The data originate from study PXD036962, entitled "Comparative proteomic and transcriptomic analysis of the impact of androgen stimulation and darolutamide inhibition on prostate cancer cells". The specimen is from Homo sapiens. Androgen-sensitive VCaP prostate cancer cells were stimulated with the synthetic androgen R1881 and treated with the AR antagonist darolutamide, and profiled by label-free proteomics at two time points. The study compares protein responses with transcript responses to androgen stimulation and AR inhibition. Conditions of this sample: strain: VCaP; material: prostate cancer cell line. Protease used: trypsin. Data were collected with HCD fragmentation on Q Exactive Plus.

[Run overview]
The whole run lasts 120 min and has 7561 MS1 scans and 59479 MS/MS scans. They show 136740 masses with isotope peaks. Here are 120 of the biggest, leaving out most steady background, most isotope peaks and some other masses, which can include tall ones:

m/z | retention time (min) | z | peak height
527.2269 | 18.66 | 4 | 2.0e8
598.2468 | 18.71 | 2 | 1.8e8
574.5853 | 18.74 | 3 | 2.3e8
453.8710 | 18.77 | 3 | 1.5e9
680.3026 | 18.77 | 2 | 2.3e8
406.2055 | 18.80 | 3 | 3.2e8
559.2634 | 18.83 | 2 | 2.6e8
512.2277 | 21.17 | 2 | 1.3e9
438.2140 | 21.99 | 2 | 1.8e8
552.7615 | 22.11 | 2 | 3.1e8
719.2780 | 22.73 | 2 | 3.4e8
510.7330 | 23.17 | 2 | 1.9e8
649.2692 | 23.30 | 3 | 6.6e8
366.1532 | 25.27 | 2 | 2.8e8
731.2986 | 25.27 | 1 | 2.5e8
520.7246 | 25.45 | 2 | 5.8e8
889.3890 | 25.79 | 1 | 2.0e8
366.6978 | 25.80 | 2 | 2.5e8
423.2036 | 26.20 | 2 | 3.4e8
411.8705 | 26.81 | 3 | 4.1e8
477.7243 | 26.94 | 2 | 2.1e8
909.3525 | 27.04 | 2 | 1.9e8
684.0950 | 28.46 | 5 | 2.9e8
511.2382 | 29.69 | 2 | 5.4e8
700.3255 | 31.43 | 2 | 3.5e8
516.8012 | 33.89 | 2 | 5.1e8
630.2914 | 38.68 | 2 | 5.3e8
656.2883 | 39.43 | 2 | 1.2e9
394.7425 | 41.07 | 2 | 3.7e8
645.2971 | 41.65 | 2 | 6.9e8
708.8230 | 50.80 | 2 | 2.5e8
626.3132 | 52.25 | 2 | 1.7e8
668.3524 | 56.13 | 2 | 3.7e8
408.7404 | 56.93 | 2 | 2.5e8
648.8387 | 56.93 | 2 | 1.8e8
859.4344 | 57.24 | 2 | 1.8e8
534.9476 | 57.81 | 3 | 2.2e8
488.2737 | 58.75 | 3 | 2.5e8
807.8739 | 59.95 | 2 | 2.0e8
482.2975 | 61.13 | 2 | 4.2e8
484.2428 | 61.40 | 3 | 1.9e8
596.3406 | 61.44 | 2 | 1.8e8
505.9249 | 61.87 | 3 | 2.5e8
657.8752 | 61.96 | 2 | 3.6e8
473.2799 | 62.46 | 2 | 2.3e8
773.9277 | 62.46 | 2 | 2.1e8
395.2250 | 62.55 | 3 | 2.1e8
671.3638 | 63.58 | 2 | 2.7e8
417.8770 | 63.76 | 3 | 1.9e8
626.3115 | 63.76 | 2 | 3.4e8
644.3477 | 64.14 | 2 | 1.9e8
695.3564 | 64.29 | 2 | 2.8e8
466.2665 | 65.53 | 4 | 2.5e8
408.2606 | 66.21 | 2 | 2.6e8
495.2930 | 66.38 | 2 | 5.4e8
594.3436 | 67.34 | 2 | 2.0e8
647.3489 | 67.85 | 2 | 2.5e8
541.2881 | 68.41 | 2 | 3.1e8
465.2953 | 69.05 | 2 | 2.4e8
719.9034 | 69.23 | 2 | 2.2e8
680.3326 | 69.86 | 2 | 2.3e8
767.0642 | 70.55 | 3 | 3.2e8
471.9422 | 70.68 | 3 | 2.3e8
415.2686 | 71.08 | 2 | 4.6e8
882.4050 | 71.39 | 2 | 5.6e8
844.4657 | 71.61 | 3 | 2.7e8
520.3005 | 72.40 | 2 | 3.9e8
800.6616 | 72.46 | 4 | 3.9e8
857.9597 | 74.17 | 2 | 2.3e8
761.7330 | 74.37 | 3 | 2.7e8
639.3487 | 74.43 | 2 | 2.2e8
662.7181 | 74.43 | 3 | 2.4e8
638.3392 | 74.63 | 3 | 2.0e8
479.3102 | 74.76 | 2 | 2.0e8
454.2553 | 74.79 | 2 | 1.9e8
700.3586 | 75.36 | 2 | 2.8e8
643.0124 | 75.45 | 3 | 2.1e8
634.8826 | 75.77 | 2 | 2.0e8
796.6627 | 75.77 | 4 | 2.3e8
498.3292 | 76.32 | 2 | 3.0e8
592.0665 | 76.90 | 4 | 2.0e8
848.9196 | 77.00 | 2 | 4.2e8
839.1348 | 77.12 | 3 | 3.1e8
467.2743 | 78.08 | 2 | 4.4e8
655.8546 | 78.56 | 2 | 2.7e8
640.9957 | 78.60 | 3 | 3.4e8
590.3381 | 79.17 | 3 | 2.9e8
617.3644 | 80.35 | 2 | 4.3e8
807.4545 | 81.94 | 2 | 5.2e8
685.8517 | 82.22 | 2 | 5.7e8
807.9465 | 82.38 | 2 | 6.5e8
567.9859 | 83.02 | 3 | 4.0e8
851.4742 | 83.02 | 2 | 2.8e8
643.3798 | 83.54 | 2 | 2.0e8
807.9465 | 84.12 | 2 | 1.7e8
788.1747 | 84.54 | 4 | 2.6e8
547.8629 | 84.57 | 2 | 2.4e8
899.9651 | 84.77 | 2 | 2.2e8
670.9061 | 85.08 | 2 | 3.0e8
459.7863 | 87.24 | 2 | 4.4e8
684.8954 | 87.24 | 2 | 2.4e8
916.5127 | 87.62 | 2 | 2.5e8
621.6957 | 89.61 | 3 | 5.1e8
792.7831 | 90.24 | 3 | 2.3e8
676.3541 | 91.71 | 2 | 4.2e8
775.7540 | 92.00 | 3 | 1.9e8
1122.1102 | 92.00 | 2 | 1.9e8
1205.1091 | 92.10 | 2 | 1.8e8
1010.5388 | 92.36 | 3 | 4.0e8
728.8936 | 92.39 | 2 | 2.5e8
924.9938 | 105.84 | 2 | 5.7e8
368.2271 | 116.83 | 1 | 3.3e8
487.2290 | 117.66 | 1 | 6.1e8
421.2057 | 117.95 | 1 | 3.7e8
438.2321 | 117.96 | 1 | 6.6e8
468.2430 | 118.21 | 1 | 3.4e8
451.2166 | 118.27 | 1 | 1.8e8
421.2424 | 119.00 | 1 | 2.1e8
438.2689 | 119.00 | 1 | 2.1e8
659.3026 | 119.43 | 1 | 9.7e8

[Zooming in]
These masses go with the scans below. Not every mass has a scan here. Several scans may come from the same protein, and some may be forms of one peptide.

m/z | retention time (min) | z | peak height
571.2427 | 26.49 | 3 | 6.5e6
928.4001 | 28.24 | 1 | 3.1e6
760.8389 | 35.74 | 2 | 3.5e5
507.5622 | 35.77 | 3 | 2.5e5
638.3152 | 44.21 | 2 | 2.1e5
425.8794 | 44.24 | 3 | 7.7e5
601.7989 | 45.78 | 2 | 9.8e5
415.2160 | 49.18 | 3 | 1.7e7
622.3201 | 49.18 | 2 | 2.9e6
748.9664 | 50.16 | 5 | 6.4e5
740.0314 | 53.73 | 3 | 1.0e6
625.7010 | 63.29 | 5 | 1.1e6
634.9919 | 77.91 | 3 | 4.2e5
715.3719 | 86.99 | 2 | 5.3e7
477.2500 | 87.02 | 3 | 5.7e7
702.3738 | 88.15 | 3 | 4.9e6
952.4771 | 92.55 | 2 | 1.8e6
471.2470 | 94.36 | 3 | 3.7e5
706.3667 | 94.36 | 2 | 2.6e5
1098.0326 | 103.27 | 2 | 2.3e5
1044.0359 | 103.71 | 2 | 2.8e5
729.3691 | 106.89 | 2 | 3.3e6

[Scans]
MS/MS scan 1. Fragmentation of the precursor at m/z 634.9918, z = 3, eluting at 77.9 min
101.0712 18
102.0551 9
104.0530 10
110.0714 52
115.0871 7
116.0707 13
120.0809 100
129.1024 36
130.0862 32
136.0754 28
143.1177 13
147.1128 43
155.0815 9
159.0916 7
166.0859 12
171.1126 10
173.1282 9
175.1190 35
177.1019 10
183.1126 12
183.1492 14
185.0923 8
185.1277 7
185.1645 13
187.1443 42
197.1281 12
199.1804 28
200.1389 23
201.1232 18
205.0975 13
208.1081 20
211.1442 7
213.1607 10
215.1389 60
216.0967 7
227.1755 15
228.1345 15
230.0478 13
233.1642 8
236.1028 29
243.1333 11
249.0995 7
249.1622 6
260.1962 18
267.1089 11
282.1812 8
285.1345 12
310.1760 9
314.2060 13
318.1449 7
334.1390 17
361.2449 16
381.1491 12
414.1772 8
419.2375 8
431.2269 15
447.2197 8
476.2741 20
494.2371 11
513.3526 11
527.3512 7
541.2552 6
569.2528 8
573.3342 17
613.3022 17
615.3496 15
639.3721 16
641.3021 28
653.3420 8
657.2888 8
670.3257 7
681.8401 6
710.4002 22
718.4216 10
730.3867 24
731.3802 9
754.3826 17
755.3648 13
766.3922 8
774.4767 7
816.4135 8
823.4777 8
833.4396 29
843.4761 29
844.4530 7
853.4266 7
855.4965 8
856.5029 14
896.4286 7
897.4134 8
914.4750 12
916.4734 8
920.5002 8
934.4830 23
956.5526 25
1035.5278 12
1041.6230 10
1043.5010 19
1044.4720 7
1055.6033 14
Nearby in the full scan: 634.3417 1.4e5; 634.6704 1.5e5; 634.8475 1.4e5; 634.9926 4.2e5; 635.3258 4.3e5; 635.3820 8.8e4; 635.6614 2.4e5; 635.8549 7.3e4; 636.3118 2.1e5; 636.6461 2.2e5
Ions assigned: 102.0551 -> immonium E; 110.0714 -> immonium H; 120.0809 -> immonium F; 129.1024 -> y1-H2O; 130.0862 -> y1-NH3; 147.1128 -> y1; 200.1389 -> a2; 228.1345 -> b2; 260.1962 -> y2; 361.2449 -> y3; 381.1491 -> internal NEH; 414.1772 -> internal EHF; 476.2741 -> y4; 494.2371 -> b4; 641.3021 -> b5; 718.4216 -> y6-H2O; 754.3826 -> b6; 816.4135 -> y7-NH3; 833.4396 -> y7; 916.4734 -> y8-H2O; 934.4830 -> y8; 1035.5278 -> y9
Hits:
1) LNEHFLNTTD[Dehydrated]FLDTIK - 60%
2) LNEHFLNTTDFLD[Dehydrated]TIK - 15%

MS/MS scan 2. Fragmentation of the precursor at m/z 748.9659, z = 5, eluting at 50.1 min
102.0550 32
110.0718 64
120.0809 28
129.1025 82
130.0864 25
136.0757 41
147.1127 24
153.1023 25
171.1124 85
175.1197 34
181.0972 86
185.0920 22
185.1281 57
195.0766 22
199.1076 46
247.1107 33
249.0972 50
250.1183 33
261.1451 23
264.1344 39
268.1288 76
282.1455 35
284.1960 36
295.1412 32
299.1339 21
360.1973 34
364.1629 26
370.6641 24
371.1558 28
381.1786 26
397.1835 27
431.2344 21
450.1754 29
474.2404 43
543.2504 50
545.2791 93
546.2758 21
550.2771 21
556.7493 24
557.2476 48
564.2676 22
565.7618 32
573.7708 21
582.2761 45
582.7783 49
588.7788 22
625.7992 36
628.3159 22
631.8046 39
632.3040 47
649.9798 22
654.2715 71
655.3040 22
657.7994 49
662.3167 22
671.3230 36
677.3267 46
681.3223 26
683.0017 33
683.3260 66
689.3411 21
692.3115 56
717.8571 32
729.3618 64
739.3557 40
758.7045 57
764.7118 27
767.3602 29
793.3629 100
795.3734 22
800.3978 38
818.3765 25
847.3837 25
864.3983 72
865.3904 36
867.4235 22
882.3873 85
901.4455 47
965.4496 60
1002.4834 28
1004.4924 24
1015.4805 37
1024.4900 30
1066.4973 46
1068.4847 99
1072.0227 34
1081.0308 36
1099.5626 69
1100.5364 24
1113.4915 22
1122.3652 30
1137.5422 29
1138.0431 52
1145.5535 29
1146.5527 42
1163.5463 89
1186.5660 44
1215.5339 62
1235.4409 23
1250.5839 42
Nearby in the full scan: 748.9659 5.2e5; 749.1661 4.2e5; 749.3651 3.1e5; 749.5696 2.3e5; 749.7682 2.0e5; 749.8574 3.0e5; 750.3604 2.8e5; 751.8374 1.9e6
Ions assigned: 110.0718 -> immonium H; 120.0809 -> immonium F; 175.1197 -> y1; 249.0972 -> b2-NH3; 299.1339 -> internal SNP; 360.1973 -> y3; 370.6641 -> b7-H2O^2; 371.1558 -> b7-NH3^2; 397.1835 -> y7^2; 450.1754 -> b4-NH3; 474.2404 -> y4; 545.2791 -> y5; 550.2771 -> y11-CH4SO^2; 556.7493 -> b11-H2O^2; 557.2476 -> b11-NH3^2; 565.7618 -> b11^2; 573.7708 -> y11-NH3^2; 582.2761 -> y11^2; 582.7783 -> y11^2 iso1; 625.7992 -> y12^2; 628.3159 -> y6-CH4SO; 655.3040 -> b13-NH3^2; 692.3115 -> y6; 729.3618 -> y7-CH4SO; 764.7118 -> b22^3; 793.3629 -> y7; 800.3978 -> y8-CH4SO; 847.3837 -> y8-NH3; 864.3983 -> y8; 901.4455 -> y9-CH4SO; 965.4496 -> y9; 1024.4900 -> b20-NH3^2; 1066.4973 -> y10; 1081.0308 -> b21-NH3^2; 1113.4915 -> b11-NH3; 1137.5422 -> b22-H2O^2; 1138.0431 -> b22-NH3^2; 1145.5535 -> y11-H2O; 1146.5527 -> b22^2; 1163.5463 -> y11; 1186.5660 -> b23-NH3^2; 1250.5839 -> y12
Hits:
1) QHSNPGHAGPFPVVSVHNTTINPTSPTTATM[Oxidation]ANANR at M+1 - 85%

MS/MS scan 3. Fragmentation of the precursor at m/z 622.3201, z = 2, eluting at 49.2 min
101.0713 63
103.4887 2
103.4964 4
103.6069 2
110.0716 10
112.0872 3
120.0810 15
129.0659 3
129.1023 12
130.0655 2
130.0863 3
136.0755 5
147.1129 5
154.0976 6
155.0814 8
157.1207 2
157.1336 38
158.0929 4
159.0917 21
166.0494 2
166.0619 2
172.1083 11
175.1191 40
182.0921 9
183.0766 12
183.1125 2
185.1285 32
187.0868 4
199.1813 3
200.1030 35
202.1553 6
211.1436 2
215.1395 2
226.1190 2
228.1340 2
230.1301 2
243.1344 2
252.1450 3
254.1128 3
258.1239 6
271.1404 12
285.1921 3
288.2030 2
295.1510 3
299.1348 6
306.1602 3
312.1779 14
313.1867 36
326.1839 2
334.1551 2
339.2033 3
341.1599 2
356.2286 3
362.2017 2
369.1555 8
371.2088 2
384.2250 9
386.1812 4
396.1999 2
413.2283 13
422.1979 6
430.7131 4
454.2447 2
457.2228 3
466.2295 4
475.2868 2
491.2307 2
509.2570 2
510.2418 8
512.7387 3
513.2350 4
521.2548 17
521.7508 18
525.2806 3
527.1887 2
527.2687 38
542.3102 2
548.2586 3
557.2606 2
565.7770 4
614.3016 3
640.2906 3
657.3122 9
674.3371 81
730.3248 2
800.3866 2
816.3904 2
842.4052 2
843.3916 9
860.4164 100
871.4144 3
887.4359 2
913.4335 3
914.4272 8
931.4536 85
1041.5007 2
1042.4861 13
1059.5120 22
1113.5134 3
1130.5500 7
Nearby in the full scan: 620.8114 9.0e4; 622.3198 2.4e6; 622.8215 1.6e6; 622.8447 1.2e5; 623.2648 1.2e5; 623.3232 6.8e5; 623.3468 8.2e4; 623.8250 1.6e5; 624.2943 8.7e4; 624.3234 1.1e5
Ions assigned: 101.0713 -> immonium Q; 110.0716 -> immonium H; 112.0872 -> immonium R-NH3; 120.0810 -> immonium F; 157.1336 -> a2; 158.0929 -> y1-NH3; 159.0917 -> immonium W; 172.1083 -> internal AQ-CO; 175.1191 -> y1; 185.1285 -> b2; 200.1030 -> internal AQ; 230.1301 -> internal AW-CO; 258.1239 -> internal AW; 271.1404 -> internal AQA; 285.1921 -> a3; 295.1510 -> y2-NH3; 306.1602 -> internal WF-CO; 312.1779 -> y2; 313.1867 -> b3; 334.1551 -> internal WF; 356.2286 -> a4; 384.2250 -> b4; 386.1812 -> internal QAW; 396.1999 -> y3-NH3; 413.2283 -> y3; 422.1979 -> y6-NH3^2; 430.7131 -> y6^2; 457.2228 -> y7-H2O^2; 466.2295 -> y7^2; 509.2570 -> y4-H2O; 510.2418 -> y4-NH3; 521.2548 -> y8-H2O^2; 521.7508 -> y8-NH3^2; 527.2687 -> y4; 557.2606 -> y9-NH3^2; 565.7770 -> y9^2; 657.3122 -> y5-NH3; 674.3371 -> y5; 842.4052 -> y6-H2O; 843.3916 -> y6-NH3; 860.4164 -> y6; 914.4272 -> y7-NH3; 931.4536 -> y7; 1041.5007 -> y8-H2O; 1042.4861 -> y8-NH3; 1059.5120 -> y8; 1113.5134 -> y9-NH3; 1130.5500 -> y9
Hits:
1) LAQAWFNTHR - 99%

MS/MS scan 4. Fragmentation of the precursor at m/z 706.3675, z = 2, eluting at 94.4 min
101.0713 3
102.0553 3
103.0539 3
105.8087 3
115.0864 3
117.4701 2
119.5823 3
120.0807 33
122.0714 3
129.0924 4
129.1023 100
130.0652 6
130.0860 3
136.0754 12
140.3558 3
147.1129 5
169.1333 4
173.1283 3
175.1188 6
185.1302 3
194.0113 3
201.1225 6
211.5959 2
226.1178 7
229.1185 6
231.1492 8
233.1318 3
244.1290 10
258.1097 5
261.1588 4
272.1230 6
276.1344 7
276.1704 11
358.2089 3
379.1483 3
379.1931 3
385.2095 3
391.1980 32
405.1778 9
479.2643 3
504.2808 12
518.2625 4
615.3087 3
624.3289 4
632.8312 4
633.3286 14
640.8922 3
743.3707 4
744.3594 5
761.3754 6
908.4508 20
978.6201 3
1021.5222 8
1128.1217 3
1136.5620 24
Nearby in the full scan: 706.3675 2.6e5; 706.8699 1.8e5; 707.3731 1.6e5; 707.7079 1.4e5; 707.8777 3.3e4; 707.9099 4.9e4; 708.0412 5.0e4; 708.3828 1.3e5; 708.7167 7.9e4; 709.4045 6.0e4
Ions assigned: 101.0713 -> immonium Q; 102.0553 -> immonium E; 120.0807 -> immonium F; 129.1023 -> y1-H2O; 130.0860 -> y1-NH3; 147.1129 -> y1; 201.1225 -> internal DI-CO; 226.1178 -> y2-H2O; 229.1185 -> internal DI; 244.1290 -> y2; 258.1097 -> internal QE; 261.1588 -> internal IF; 276.1344 -> internal FQ; 276.1704 -> b2; 391.1980 -> b3; 405.1778 -> internal FQE; 504.2808 -> b4; 518.2625 -> internal IFQE; 615.3087 -> y5-H2O; 632.8312 -> y10^2; 633.3286 -> y5; 743.3707 -> y6-H2O; 744.3594 -> y6-NH3; 761.3754 -> y6; 908.4508 -> b7; 1136.5620 -> y9
Hits:
1) FKDIFQEIFD[Dehydrated]K - 90%

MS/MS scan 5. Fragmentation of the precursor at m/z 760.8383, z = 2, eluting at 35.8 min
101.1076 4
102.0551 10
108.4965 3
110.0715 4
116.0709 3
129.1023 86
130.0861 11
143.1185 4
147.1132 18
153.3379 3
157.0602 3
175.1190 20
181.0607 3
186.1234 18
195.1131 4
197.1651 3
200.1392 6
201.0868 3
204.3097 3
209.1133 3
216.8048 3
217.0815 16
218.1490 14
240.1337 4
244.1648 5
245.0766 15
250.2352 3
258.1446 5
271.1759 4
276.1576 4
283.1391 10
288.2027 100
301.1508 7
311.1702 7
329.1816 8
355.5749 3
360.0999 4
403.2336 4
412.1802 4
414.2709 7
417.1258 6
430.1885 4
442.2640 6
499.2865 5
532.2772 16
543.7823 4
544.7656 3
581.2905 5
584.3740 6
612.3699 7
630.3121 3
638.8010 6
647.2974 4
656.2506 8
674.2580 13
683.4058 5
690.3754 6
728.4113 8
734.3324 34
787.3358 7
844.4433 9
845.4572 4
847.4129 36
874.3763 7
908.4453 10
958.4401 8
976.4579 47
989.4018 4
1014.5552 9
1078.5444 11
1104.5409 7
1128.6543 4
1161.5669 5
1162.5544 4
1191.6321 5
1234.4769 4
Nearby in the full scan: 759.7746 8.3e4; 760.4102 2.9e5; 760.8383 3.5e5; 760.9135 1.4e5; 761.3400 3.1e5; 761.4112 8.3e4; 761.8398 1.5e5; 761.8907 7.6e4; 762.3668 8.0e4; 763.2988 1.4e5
Ions assigned: 101.1076 -> immonium K; 102.0551 -> immonium E; 175.1190 -> y1; 186.1234 -> internal GK; 217.0815 -> a2; 240.1337 -> internal KE-H2O; 245.0766 -> b2; 258.1446 -> internal KE; 271.1759 -> y2-NH3; 288.2027 -> y2; 301.1508 -> internal DGK; 360.0999 -> b3; 403.2336 -> y3; 417.1258 -> b4; 430.1885 -> internal EDGK; 532.2772 -> y4; 543.7823 -> y9-H2O^2; 581.2905 -> y10^2; 638.8010 -> y11^2; 647.2974 -> y5; 656.2506 -> b6-H2O; 674.2580 -> b6; 734.3324 -> y6; 787.3358 -> b7; 847.4129 -> y7; 874.3763 -> b8; 958.4401 -> y8-H2O; 976.4579 -> y8; 989.4018 -> b9; 1104.5409 -> y9; 1161.5669 -> y10
Hits:
1) DEDGKELSDEDIR - 99%

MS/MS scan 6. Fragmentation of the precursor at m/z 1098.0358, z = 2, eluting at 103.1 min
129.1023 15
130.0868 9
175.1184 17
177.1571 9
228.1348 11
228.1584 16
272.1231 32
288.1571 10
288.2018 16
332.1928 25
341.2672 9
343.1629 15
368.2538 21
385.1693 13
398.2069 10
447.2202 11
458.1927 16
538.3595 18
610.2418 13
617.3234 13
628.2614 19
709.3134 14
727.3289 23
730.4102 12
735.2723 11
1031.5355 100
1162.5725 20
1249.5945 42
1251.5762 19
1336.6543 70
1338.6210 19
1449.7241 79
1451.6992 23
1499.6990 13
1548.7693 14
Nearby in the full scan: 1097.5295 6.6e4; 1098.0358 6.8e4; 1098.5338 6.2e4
Ions assigned: 175.1184 -> y1; 228.1348 -> internal GVA; 272.1231 -> b3; 288.1571 -> internal STV; 288.2018 -> y2; 343.1629 -> b4; 458.1927 -> b5; 628.2614 -> b7-H2O; 727.3289 -> b8-H2O; 1031.5355 -> y8; 1162.5725 -> y9; 1249.5945 -> y10; 1449.7241 -> y12
Hits:
1) DGVADSTVISSMPC[Carbamidomethyl]LLMELR at M+1 - 99%

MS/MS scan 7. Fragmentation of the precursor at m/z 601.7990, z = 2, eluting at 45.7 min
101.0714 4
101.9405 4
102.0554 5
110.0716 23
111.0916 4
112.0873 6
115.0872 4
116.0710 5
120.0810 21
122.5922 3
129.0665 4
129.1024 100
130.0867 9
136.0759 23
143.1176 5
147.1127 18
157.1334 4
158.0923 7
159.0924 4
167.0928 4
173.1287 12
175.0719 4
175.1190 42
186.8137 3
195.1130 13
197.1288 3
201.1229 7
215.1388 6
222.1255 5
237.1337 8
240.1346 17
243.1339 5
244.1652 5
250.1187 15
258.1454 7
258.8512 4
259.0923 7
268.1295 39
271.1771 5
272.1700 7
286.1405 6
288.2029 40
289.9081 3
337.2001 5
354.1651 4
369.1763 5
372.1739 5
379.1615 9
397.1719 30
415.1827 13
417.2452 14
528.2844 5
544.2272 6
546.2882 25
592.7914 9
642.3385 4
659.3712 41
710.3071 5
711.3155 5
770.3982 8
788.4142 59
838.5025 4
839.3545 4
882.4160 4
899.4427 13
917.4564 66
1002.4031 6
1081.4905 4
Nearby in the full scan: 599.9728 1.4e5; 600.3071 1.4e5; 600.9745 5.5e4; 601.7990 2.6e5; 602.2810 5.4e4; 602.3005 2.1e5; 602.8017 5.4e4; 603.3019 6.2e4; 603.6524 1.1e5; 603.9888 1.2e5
Ions assigned: 102.0554 -> immonium E; 112.0873 -> immonium R-NH3; 158.0923 -> y1-NH3; 175.1190 -> y1; 215.1388 -> internal EL-CO; 243.1339 -> internal EL; 258.1454 -> a2; 259.0923 -> internal EE; 268.1295 -> b2-H2O; 271.1771 -> y2-NH3; 286.1405 -> b2; 288.2029 -> y2; 354.1651 -> internal EEL-H2O; 372.1739 -> internal EEL; 397.1719 -> b3-H2O; 415.1827 -> b3; 417.2452 -> y3; 544.2272 -> b4; 546.2882 -> y4; 592.7914 -> p-H2O^2; 659.3712 -> y5; 770.3982 -> y6-H2O; 788.4142 -> y6; 899.4427 -> y7-H2O; 917.4564 -> y7
Hits:
1) [Formyl]-EKEELEEIR - 80%
2) EK[Formyl]EELEEIR - 10%

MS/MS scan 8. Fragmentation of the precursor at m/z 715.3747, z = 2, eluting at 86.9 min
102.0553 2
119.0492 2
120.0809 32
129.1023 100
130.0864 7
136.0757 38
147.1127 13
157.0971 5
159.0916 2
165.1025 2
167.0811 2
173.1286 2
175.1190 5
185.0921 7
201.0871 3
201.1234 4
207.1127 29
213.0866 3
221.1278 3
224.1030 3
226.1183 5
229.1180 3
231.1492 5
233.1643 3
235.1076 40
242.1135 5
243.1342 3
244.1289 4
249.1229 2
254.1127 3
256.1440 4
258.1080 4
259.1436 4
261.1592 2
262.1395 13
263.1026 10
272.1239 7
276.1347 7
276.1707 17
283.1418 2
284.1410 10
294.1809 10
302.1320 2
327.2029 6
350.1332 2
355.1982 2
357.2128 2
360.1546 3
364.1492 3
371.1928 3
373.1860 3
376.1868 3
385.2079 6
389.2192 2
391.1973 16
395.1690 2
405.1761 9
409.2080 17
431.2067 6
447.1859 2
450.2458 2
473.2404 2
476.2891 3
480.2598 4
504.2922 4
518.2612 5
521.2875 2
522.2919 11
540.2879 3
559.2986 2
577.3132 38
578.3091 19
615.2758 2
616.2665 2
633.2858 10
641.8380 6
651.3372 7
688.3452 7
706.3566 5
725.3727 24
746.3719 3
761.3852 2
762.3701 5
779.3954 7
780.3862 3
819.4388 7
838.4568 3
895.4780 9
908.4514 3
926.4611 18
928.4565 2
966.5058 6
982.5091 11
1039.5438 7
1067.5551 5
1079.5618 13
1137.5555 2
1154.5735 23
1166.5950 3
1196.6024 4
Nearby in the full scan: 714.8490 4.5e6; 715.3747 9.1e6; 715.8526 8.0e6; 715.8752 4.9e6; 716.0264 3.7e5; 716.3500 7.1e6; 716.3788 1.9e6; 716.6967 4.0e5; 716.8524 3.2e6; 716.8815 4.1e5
Compared with scan 4, the neutral mass is about 18.01 Da heavier. The peaks in common include that scan's b2, b3, b7 and y1. Shifted by that mass, divided by the ion's charge: scan 4's y2 to 262.1395, y9 to 1154.5735, y10^2 to 641.8380.
Ions assigned: 102.0553 -> immonium E; 120.0809 -> immonium F; 129.1023 -> y1-H2O; 130.0864 -> y1-NH3; 147.1127 -> y1; 244.1289 -> y2-H2O; 259.1436 -> b2-NH3; 262.1395 -> y2; 276.1707 -> b2; 357.2128 -> internal KDI; 371.1928 -> internal QEI; 373.1860 -> b3-H2O; 376.1868 -> internal DIF; 389.2192 -> internal IFQ; 391.1973 -> b3; 405.1761 -> internal FQE; 409.2080 -> y3; 518.2612 -> internal IFQE; 522.2919 -> y4; 641.8380 -> y10^2; 908.4514 -> b7; 926.4611 -> y7; 1039.5438 -> y8; 1137.5555 -> y9-NH3; 1154.5735 -> y9
Hits:
1) FKDIFQEIFDK - 99%
Another precursor seems to contribute: DFSPSGIFGAFQR (2+), giving 175.1190 -> y1; 263.1026 -> b2; 350.1332 -> b3; 447.1859 -> b4; 450.2458 -> y3; 725.3727 -> y6; 838.4568 -> y7; 895.4780 -> y8; 982.5091 -> y9; 1079.5618 -> y10; 1166.5950 -> y11

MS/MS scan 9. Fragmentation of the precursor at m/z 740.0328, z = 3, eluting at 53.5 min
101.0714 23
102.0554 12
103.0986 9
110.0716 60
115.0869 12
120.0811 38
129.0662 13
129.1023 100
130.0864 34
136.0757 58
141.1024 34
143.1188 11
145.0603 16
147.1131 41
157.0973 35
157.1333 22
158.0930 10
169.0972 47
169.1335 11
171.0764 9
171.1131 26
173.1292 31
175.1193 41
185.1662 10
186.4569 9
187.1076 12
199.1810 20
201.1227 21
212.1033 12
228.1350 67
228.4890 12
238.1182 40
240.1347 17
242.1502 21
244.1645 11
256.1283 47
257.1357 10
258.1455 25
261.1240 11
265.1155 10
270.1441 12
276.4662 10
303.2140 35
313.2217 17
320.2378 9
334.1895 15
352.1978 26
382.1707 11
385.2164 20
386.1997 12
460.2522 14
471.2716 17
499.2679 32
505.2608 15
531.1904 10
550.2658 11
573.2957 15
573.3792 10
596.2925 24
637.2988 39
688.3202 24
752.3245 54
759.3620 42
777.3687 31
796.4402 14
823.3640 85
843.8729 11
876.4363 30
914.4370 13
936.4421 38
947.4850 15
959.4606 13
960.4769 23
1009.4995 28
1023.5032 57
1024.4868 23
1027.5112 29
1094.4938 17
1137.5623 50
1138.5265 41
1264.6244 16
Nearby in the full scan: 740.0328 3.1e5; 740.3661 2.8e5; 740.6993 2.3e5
Ions assigned: 101.0714 -> immonium Q; 110.0716 -> immonium H; 120.0811 -> immonium F; 129.1023 -> y1-H2O; 130.0864 -> y1-NH3; 147.1131 -> y1; 238.1182 -> internal SPA-H2O; 256.1283 -> internal SPA; 258.1455 -> y2-NH3; 334.1895 -> b3-H2O; 352.1978 -> b3; 386.1997 -> y3-NH3; 471.2716 -> a4; 499.2679 -> b4; 505.2608 -> b10-H2O^2; 550.2658 -> y4; 573.2957 -> y5-CH4SO; 596.2925 -> y11^2; 637.2988 -> y5; 752.3245 -> y6; 759.3620 -> y7-CH4SO; 796.4402 -> b7; 823.3640 -> y7; 936.4421 -> y8; 1009.4995 -> b10-H2O; 1027.5112 -> b10; 1264.6244 -> b13-H2O
Hits:
1) LTHFPTVSGSPASLADSM[Oxidation]QQK - 99%

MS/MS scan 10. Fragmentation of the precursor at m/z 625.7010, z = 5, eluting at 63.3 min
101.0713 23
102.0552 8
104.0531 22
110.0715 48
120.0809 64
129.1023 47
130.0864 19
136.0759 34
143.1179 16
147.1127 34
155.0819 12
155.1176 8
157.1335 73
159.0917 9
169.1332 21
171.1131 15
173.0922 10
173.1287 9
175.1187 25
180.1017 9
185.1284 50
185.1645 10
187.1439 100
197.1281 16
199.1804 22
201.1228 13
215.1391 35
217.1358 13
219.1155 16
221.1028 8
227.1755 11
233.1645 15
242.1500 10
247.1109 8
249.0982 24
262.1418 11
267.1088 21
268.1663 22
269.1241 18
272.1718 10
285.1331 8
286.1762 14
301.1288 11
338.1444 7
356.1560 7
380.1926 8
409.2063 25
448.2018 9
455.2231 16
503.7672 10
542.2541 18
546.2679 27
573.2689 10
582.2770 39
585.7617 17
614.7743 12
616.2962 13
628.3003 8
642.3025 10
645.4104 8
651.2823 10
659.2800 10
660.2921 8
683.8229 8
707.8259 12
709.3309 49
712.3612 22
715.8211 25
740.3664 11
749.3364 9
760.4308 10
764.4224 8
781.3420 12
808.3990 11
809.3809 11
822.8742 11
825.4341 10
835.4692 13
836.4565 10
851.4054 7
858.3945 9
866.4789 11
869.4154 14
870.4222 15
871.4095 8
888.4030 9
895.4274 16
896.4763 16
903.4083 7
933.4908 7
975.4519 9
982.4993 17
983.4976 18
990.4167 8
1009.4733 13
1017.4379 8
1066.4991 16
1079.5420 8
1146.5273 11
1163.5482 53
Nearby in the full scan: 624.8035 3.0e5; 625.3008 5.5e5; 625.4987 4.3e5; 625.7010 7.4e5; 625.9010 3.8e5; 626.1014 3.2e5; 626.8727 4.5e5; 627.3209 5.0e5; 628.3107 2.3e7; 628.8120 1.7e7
Ions assigned: 102.0552 -> immonium E; 104.0531 -> immonium M; 110.0715 -> immonium H; 120.0809 -> immonium F; 129.1023 -> y1-H2O; 130.0864 -> y1-NH3; 136.0759 -> immonium Y; 147.1127 -> y1; 157.1335 -> a2; 185.1284 -> b2; 262.1418 -> y2; 268.1663 -> b3-H2O; 269.1241 -> internal PGN; 286.1762 -> b3; 356.1560 -> internal PGNS; 409.2063 -> y3; 455.2231 -> internal PGNSV; 546.2679 -> y4; 573.2689 -> y10-H2O^2; 582.2770 -> y10^2; 709.3309 -> y5; 808.3990 -> y6; 895.4274 -> y7; 1009.4733 -> y8; 1066.4991 -> y9; 1146.5273 -> y10-NH3; 1163.5482 -> y10
Hits:
1) LATLM[Oxidation]STEEGRPHFELMPGNSVYHFDK at M+2 - 55%
2) LATLMSTEEGRPHFELM[Oxidation]PGNSVYHFDK at M+2 - 40%

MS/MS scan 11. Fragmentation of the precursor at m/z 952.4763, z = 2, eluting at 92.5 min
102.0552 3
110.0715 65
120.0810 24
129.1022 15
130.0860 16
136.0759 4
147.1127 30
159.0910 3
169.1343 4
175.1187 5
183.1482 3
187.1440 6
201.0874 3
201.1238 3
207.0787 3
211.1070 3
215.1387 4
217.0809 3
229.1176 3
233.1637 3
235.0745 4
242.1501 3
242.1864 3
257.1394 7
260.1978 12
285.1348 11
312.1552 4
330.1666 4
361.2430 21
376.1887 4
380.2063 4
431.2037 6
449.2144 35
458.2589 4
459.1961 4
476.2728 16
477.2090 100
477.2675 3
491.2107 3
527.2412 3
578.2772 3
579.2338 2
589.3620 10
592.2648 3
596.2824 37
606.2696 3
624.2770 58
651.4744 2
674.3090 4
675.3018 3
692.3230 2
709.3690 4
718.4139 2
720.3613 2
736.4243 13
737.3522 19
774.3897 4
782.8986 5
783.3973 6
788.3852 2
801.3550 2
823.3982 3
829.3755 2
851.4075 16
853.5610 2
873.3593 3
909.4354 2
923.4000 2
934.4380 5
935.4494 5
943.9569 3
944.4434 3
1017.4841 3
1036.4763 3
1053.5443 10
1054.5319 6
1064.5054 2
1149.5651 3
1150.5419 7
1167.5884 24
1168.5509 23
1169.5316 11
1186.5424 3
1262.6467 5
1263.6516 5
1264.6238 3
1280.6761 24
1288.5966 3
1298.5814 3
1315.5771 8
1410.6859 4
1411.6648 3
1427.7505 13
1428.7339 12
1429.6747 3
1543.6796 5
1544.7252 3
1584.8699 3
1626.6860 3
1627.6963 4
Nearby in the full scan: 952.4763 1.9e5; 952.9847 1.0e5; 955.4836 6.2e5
Ions assigned: 102.0552 -> immonium E; 110.0715 -> immonium H; 120.0810 -> immonium F; 129.1022 -> y1-H2O; 130.0860 -> y1-NH3; 147.1127 -> y1; 187.1440 -> internal TI-CO; 201.1238 -> internal LD-CO; 211.1070 -> b2; 215.1387 -> internal TI; 217.0809 -> internal TD; 229.1176 -> internal LD; 242.1864 -> y2-H2O; 257.1394 -> internal HF-CO; 260.1978 -> y2; 285.1348 -> internal HF; 312.1552 -> a3; 330.1666 -> internal LDT; 361.2430 -> y3; 376.1887 -> internal DFL; 449.2144 -> a4; 458.2589 -> y4-H2O; 459.1961 -> b4-H2O; 476.2728 -> y4; 477.2090 -> b4; 491.2107 -> internal DFLD; 589.3620 -> y5; 596.2824 -> a5; 606.2696 -> b5-H2O; 624.2770 -> b5; 709.3690 -> a6; 718.4139 -> y6-H2O; 736.4243 -> y6; 737.3522 -> b6; 774.3897 -> y13-NH3^2; 782.8986 -> y13^2; 783.3973 -> y13^2 iso1; 851.4075 -> b7; 934.4380 -> b8-H2O; 935.4494 -> b8-H2O iso1; 943.9569 -> p-NH3^2; 1036.4763 -> b9-NH3; 1053.5443 -> y9; 1149.5651 -> y10-H2O; 1150.5419 -> y10-NH3; 1167.5884 -> y10; 1262.6467 -> y11-H2O; 1263.6516 -> y11-NH3; 1280.6761 -> y11; 1298.5814 -> b11-NH3; 1315.5771 -> b11; 1410.6859 -> b12-H2O; 1411.6648 -> b12-NH3; 1427.7505 -> y12; 1543.6796 -> b13; 1627.6963 -> b14-NH3
Hits:
1) LN[Ammonia-loss]EHFLNTTDFLDTIK - 70%

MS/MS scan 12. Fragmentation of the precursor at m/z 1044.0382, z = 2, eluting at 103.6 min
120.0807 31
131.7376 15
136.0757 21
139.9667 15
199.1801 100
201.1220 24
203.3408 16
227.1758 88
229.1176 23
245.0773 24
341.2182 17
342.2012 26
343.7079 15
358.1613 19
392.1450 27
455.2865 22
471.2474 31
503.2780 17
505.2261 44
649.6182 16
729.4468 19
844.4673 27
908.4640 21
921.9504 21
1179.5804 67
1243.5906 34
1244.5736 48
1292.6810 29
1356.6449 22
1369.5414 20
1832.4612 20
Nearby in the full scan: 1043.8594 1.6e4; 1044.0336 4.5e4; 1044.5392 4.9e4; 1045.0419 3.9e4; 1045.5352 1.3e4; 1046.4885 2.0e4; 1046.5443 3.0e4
Ions assigned: 120.0807 -> immonium F; 136.0757 -> immonium Y; 199.1801 -> a2; 201.1220 -> internal LD-CO; 227.1758 -> b2; 229.1176 -> internal LD; 342.2012 -> internal LLD; 455.2865 -> b4; 503.2780 -> y5-CH4SO; 505.2261 -> internal LDEF; 729.4468 -> y7-CH4SO; 844.4673 -> b7; 908.4640 -> y8; 921.9504 -> y16-H2O^2; 1179.5804 -> b10; 1243.5906 -> y11; 1356.6449 -> y12
Hits:
1) LLLDEFLGYDDILM[Oxidation]SSVK - 90%

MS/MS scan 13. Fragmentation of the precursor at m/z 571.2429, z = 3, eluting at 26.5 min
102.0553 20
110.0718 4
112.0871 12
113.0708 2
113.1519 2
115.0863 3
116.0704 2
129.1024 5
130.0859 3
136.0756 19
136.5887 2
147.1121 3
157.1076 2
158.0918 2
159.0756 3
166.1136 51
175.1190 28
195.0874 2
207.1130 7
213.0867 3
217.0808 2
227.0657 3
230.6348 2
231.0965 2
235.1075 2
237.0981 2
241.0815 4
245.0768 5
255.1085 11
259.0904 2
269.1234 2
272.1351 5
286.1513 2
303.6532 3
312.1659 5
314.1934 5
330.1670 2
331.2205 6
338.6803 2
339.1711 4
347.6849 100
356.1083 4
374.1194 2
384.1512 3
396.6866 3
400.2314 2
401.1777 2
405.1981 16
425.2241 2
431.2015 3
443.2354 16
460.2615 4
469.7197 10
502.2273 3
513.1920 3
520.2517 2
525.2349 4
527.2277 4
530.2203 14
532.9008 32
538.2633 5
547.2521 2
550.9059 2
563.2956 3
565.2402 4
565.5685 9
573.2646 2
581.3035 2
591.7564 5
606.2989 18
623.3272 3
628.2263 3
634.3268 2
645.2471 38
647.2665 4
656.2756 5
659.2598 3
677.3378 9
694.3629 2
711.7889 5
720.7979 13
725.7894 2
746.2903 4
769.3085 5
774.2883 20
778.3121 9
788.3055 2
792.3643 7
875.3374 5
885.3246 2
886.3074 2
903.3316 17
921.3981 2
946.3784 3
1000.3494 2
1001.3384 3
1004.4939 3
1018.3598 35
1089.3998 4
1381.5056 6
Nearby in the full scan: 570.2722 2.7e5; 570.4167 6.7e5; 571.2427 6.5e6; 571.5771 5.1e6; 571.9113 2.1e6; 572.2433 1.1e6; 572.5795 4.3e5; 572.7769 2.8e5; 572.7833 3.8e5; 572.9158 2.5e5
Ions assigned: 102.0553 -> immonium E; 112.0871 -> immonium R-NH3; 136.0756 -> immonium Y; 157.1076 -> y1-H2O; 158.0918 -> y1-NH3; 166.1136 -> y2^2; 175.1190 -> y1; 207.1130 -> internal AY-CO; 217.0808 -> internal ED-CO; 227.0657 -> internal ED-H2O; 230.6348 -> y3^2; 231.0965 -> internal EE-CO; 235.1075 -> internal AY; 241.0815 -> internal EE-H2O; 245.0768 -> internal ED; 255.1085 -> b2-NH3; 259.0904 -> internal EE; 272.1351 -> b2; 286.1513 -> internal RE; 303.6532 -> y4-NH3^2; 312.1659 -> y4^2; 314.1934 -> y2-NH3; 331.2205 -> y2; 338.6803 -> y5-H2O^2; 339.1711 -> y5-NH3^2; 347.6849 -> y5^2; 356.1083 -> internal EED-H2O; 374.1194 -> internal EED; 384.1512 -> b3-NH3; 396.6866 -> y6-NH3^2; 401.1777 -> b3; 405.1981 -> y6^2; 443.2354 -> y3-NH3; 460.2615 -> y3; 469.7197 -> y7^2; 502.2273 -> a4; 513.1920 -> b4-NH3; 520.2517 -> internal AYER; 525.2349 -> y8-H2O^2; 530.2203 -> b4; 532.9008 -> y12^3; 565.2402 -> p-H2O^3; 565.5685 -> p-NH3^3; 591.7564 -> y9^2; 606.2989 -> y4-NH3; 623.3272 -> y4; 628.2263 -> b5-NH3; 645.2471 -> b5; 647.2665 -> y10-H2O^2; 656.2756 -> y10^2; 677.3378 -> y5-NH3; 694.3629 -> y5; 711.7889 -> y11-H2O^2; 720.7979 -> y11^2; 746.2903 -> a6; 769.3085 -> b12^2; 774.2883 -> b6; 792.3643 -> y6-NH3; 875.3374 -> a7; 885.3246 -> b7-H2O; 886.3074 -> b7-NH3; 903.3316 -> b7; 921.3981 -> y7-NH3; 1000.3494 -> b8-H2O; 1001.3384 -> b8-NH3; 1018.3598 -> b8; 1089.3998 -> b9; 1381.5056 -> b11
Hits:
1) DREEDEEDAYERR - 98%

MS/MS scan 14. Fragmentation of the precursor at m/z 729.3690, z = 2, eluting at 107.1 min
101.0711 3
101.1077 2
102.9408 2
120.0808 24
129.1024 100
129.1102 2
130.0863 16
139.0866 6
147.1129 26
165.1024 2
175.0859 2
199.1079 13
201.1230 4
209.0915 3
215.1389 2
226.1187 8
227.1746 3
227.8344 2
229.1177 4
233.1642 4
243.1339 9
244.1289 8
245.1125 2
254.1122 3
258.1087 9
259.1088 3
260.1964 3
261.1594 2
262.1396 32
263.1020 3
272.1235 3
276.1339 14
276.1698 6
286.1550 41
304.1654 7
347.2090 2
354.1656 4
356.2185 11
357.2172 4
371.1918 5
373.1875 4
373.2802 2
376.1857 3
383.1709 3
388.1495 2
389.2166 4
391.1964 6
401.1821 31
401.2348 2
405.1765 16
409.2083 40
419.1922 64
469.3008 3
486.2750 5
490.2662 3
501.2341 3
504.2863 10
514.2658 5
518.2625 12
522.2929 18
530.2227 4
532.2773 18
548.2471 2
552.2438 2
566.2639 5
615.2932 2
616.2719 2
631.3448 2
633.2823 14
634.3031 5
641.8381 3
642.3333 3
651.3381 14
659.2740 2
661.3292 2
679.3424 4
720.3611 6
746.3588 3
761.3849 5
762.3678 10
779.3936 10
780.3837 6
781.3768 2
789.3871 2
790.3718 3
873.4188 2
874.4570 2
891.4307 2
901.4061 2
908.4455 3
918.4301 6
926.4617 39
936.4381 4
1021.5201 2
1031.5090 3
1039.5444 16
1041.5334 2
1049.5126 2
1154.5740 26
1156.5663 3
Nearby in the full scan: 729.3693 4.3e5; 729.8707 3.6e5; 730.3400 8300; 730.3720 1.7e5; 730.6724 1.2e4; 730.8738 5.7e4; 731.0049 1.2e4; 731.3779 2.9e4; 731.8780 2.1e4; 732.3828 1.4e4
Relative to scan 8, the neutral mass is about 27.99 Da heavier. The peaks in common include scan 8's y1, y2, y3, y4, y7, y8, y9 and y10^2. Moved by the same mass: that scan's b2 to 304.1654, b3 to 419.1922, b7 to 936.4381.
Ions assigned: 101.0711 -> immonium Q; 101.1077 -> immonium K; 120.0808 -> immonium F; 129.1024 -> y1-H2O; 130.0863 -> y1-NH3; 147.1129 -> y1; 201.1230 -> internal DI-CO; 215.1389 -> internal EI-CO; 229.1177 -> internal DI; 233.1642 -> internal IF-CO; 243.1339 -> internal EI; 244.1289 -> y2-H2O; 245.1125 -> y2-NH3; 258.1087 -> internal QE; 261.1594 -> internal IF; 262.1396 -> y2; 263.1020 -> internal FD; 276.1339 -> internal FQ; 276.1698 -> a2; 286.1550 -> b2-H2O; 304.1654 -> b2; 371.1918 -> internal QEI; 376.1857 -> internal DIF; 389.2166 -> internal IFQ; 391.1964 -> a3; 401.1821 -> b3-H2O; 405.1765 -> internal FQE; 409.2083 -> y3; 419.1922 -> b3; 504.2863 -> y4-H2O; 514.2658 -> b4-H2O; 518.2625 -> internal IFQE; 522.2929 -> y4; 532.2773 -> b4; 634.3031 -> y5-NH3; 641.8381 -> y10^2; 651.3381 -> y5; 661.3292 -> b5-H2O; 679.3424 -> b5; 720.3611 -> p-H2O^2; 761.3849 -> y6-H2O; 762.3678 -> y6-NH3; 779.3936 -> y6; 789.3871 -> b6-H2O; 790.3718 -> b6-NH3; 908.4455 -> y7-H2O; 918.4301 -> b7-H2O; 926.4617 -> y7; 936.4381 -> b7; 1039.5444 -> y8; 1154.5740 -> y9
Hits:
1) [Formyl]-FKDIFQEIFDK - 90%

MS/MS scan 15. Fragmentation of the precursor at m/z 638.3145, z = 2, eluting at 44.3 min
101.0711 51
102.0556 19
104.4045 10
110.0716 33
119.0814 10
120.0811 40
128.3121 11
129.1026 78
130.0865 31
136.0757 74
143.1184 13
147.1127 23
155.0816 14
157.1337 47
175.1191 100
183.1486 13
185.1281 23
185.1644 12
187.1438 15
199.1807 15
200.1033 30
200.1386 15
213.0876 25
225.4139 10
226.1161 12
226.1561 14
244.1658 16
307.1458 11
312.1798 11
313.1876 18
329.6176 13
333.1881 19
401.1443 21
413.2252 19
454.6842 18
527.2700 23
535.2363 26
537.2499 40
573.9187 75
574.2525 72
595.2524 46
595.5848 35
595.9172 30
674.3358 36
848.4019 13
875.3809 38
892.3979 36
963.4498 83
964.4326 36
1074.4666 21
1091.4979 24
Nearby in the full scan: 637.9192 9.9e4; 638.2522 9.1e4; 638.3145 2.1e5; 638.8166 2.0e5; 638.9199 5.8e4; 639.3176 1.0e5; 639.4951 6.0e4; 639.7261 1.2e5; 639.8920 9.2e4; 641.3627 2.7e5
Against scan 3, the neutral mass is about 31.99 Da heavier. Recurring here: that scan's b2, b3, y1, y2, y3, y4 and y5. Shifted by that mass: scan 3's y6 to 892.3979, y7 to 963.4498, y8 to 1091.4979.
Ions assigned: 101.0711 -> immonium Q; 110.0716 -> immonium H; 120.0811 -> immonium F; 157.1337 -> a2; 175.1191 -> y1; 185.1281 -> b2; 312.1798 -> y2; 313.1876 -> b3; 413.2252 -> y3; 527.2700 -> y4; 537.2499 -> y8-H2O^2; 674.3358 -> y5; 875.3809 -> y6-NH3; 892.3979 -> y6; 963.4498 -> y7; 1074.4666 -> y8-NH3; 1091.4979 -> y8
Hits:
1) LAQAW[Dioxidation]FNTHR - 90%

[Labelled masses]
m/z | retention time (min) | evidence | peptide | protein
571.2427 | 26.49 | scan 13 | DREEDEEDAYERR | RBM25
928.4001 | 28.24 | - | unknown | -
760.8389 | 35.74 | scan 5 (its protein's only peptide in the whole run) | DEDGKELSDEDIR | CYP4F11 (or a close relative) (rests on one peptide)
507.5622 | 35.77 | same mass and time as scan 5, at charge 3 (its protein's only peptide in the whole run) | DEDGKELSDEDIR | CYP4F11 (or a close relative) (rests on one peptide)
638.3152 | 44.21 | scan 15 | LAQAW[Dioxidation]FNTHR | CCDC47
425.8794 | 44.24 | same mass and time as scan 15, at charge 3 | LAQAW[Dioxidation]FNTHR | CCDC47
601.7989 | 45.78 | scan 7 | [Formyl]-EKEELEEIR (site uncertain) | RBM25
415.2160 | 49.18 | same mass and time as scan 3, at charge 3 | LAQAWFNTHR | CCDC47
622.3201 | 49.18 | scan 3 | LAQAWFNTHR | CCDC47
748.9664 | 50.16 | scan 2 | QHSNPGHAGPFPVVSVHNTTINPTSPTTATM[Oxidation]ANANR at M+1 | TRIM33
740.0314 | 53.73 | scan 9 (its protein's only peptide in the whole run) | LTHFPTVSGSPASLADSM[Oxidation]QQK | HM13 (or a close relative) (rests on one peptide)
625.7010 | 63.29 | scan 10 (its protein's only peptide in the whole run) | LATLM[Oxidation]STEEGRPHFELMPGNSVYHFDK at M+2 (site uncertain) | SETD7 (rests on one peptide)
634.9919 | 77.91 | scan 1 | LNEHFLNTTD[Dehydrated]FLDTIK (uncertain) | IDH2, if the peptide is right
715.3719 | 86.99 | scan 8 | FKDIFQEIFDK | IDH2
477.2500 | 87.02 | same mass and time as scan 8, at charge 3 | FKDIFQEIFDK | IDH2
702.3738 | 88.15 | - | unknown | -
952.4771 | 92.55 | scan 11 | LN[Ammonia-loss]EHFLNTTDFLDTIK (uncertain) | IDH2, if the peptide is right
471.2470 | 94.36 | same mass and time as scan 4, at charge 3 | FKDIFQEIFD[Dehydrated]K | IDH2
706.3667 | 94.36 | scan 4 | FKDIFQEIFD[Dehydrated]K | IDH2
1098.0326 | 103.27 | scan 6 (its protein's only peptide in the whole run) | DGVADSTVISSMPC[Carbamidomethyl]LLMELR at M+1 | ARK2N (rests on one peptide)
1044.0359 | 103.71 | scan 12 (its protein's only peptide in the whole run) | LLLDEFLGYDDILM[Oxidation]SSVK | TMEM259 (rests on one peptide)
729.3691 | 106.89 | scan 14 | [Formyl]-FKDIFQEIFDK | IDH2

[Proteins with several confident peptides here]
- Scans 7 and 13: 2 peptides of RNA-binding protein 25 (RBM25, P49756). These scans cover residues 432-444 and 539-547 of its 843 residues.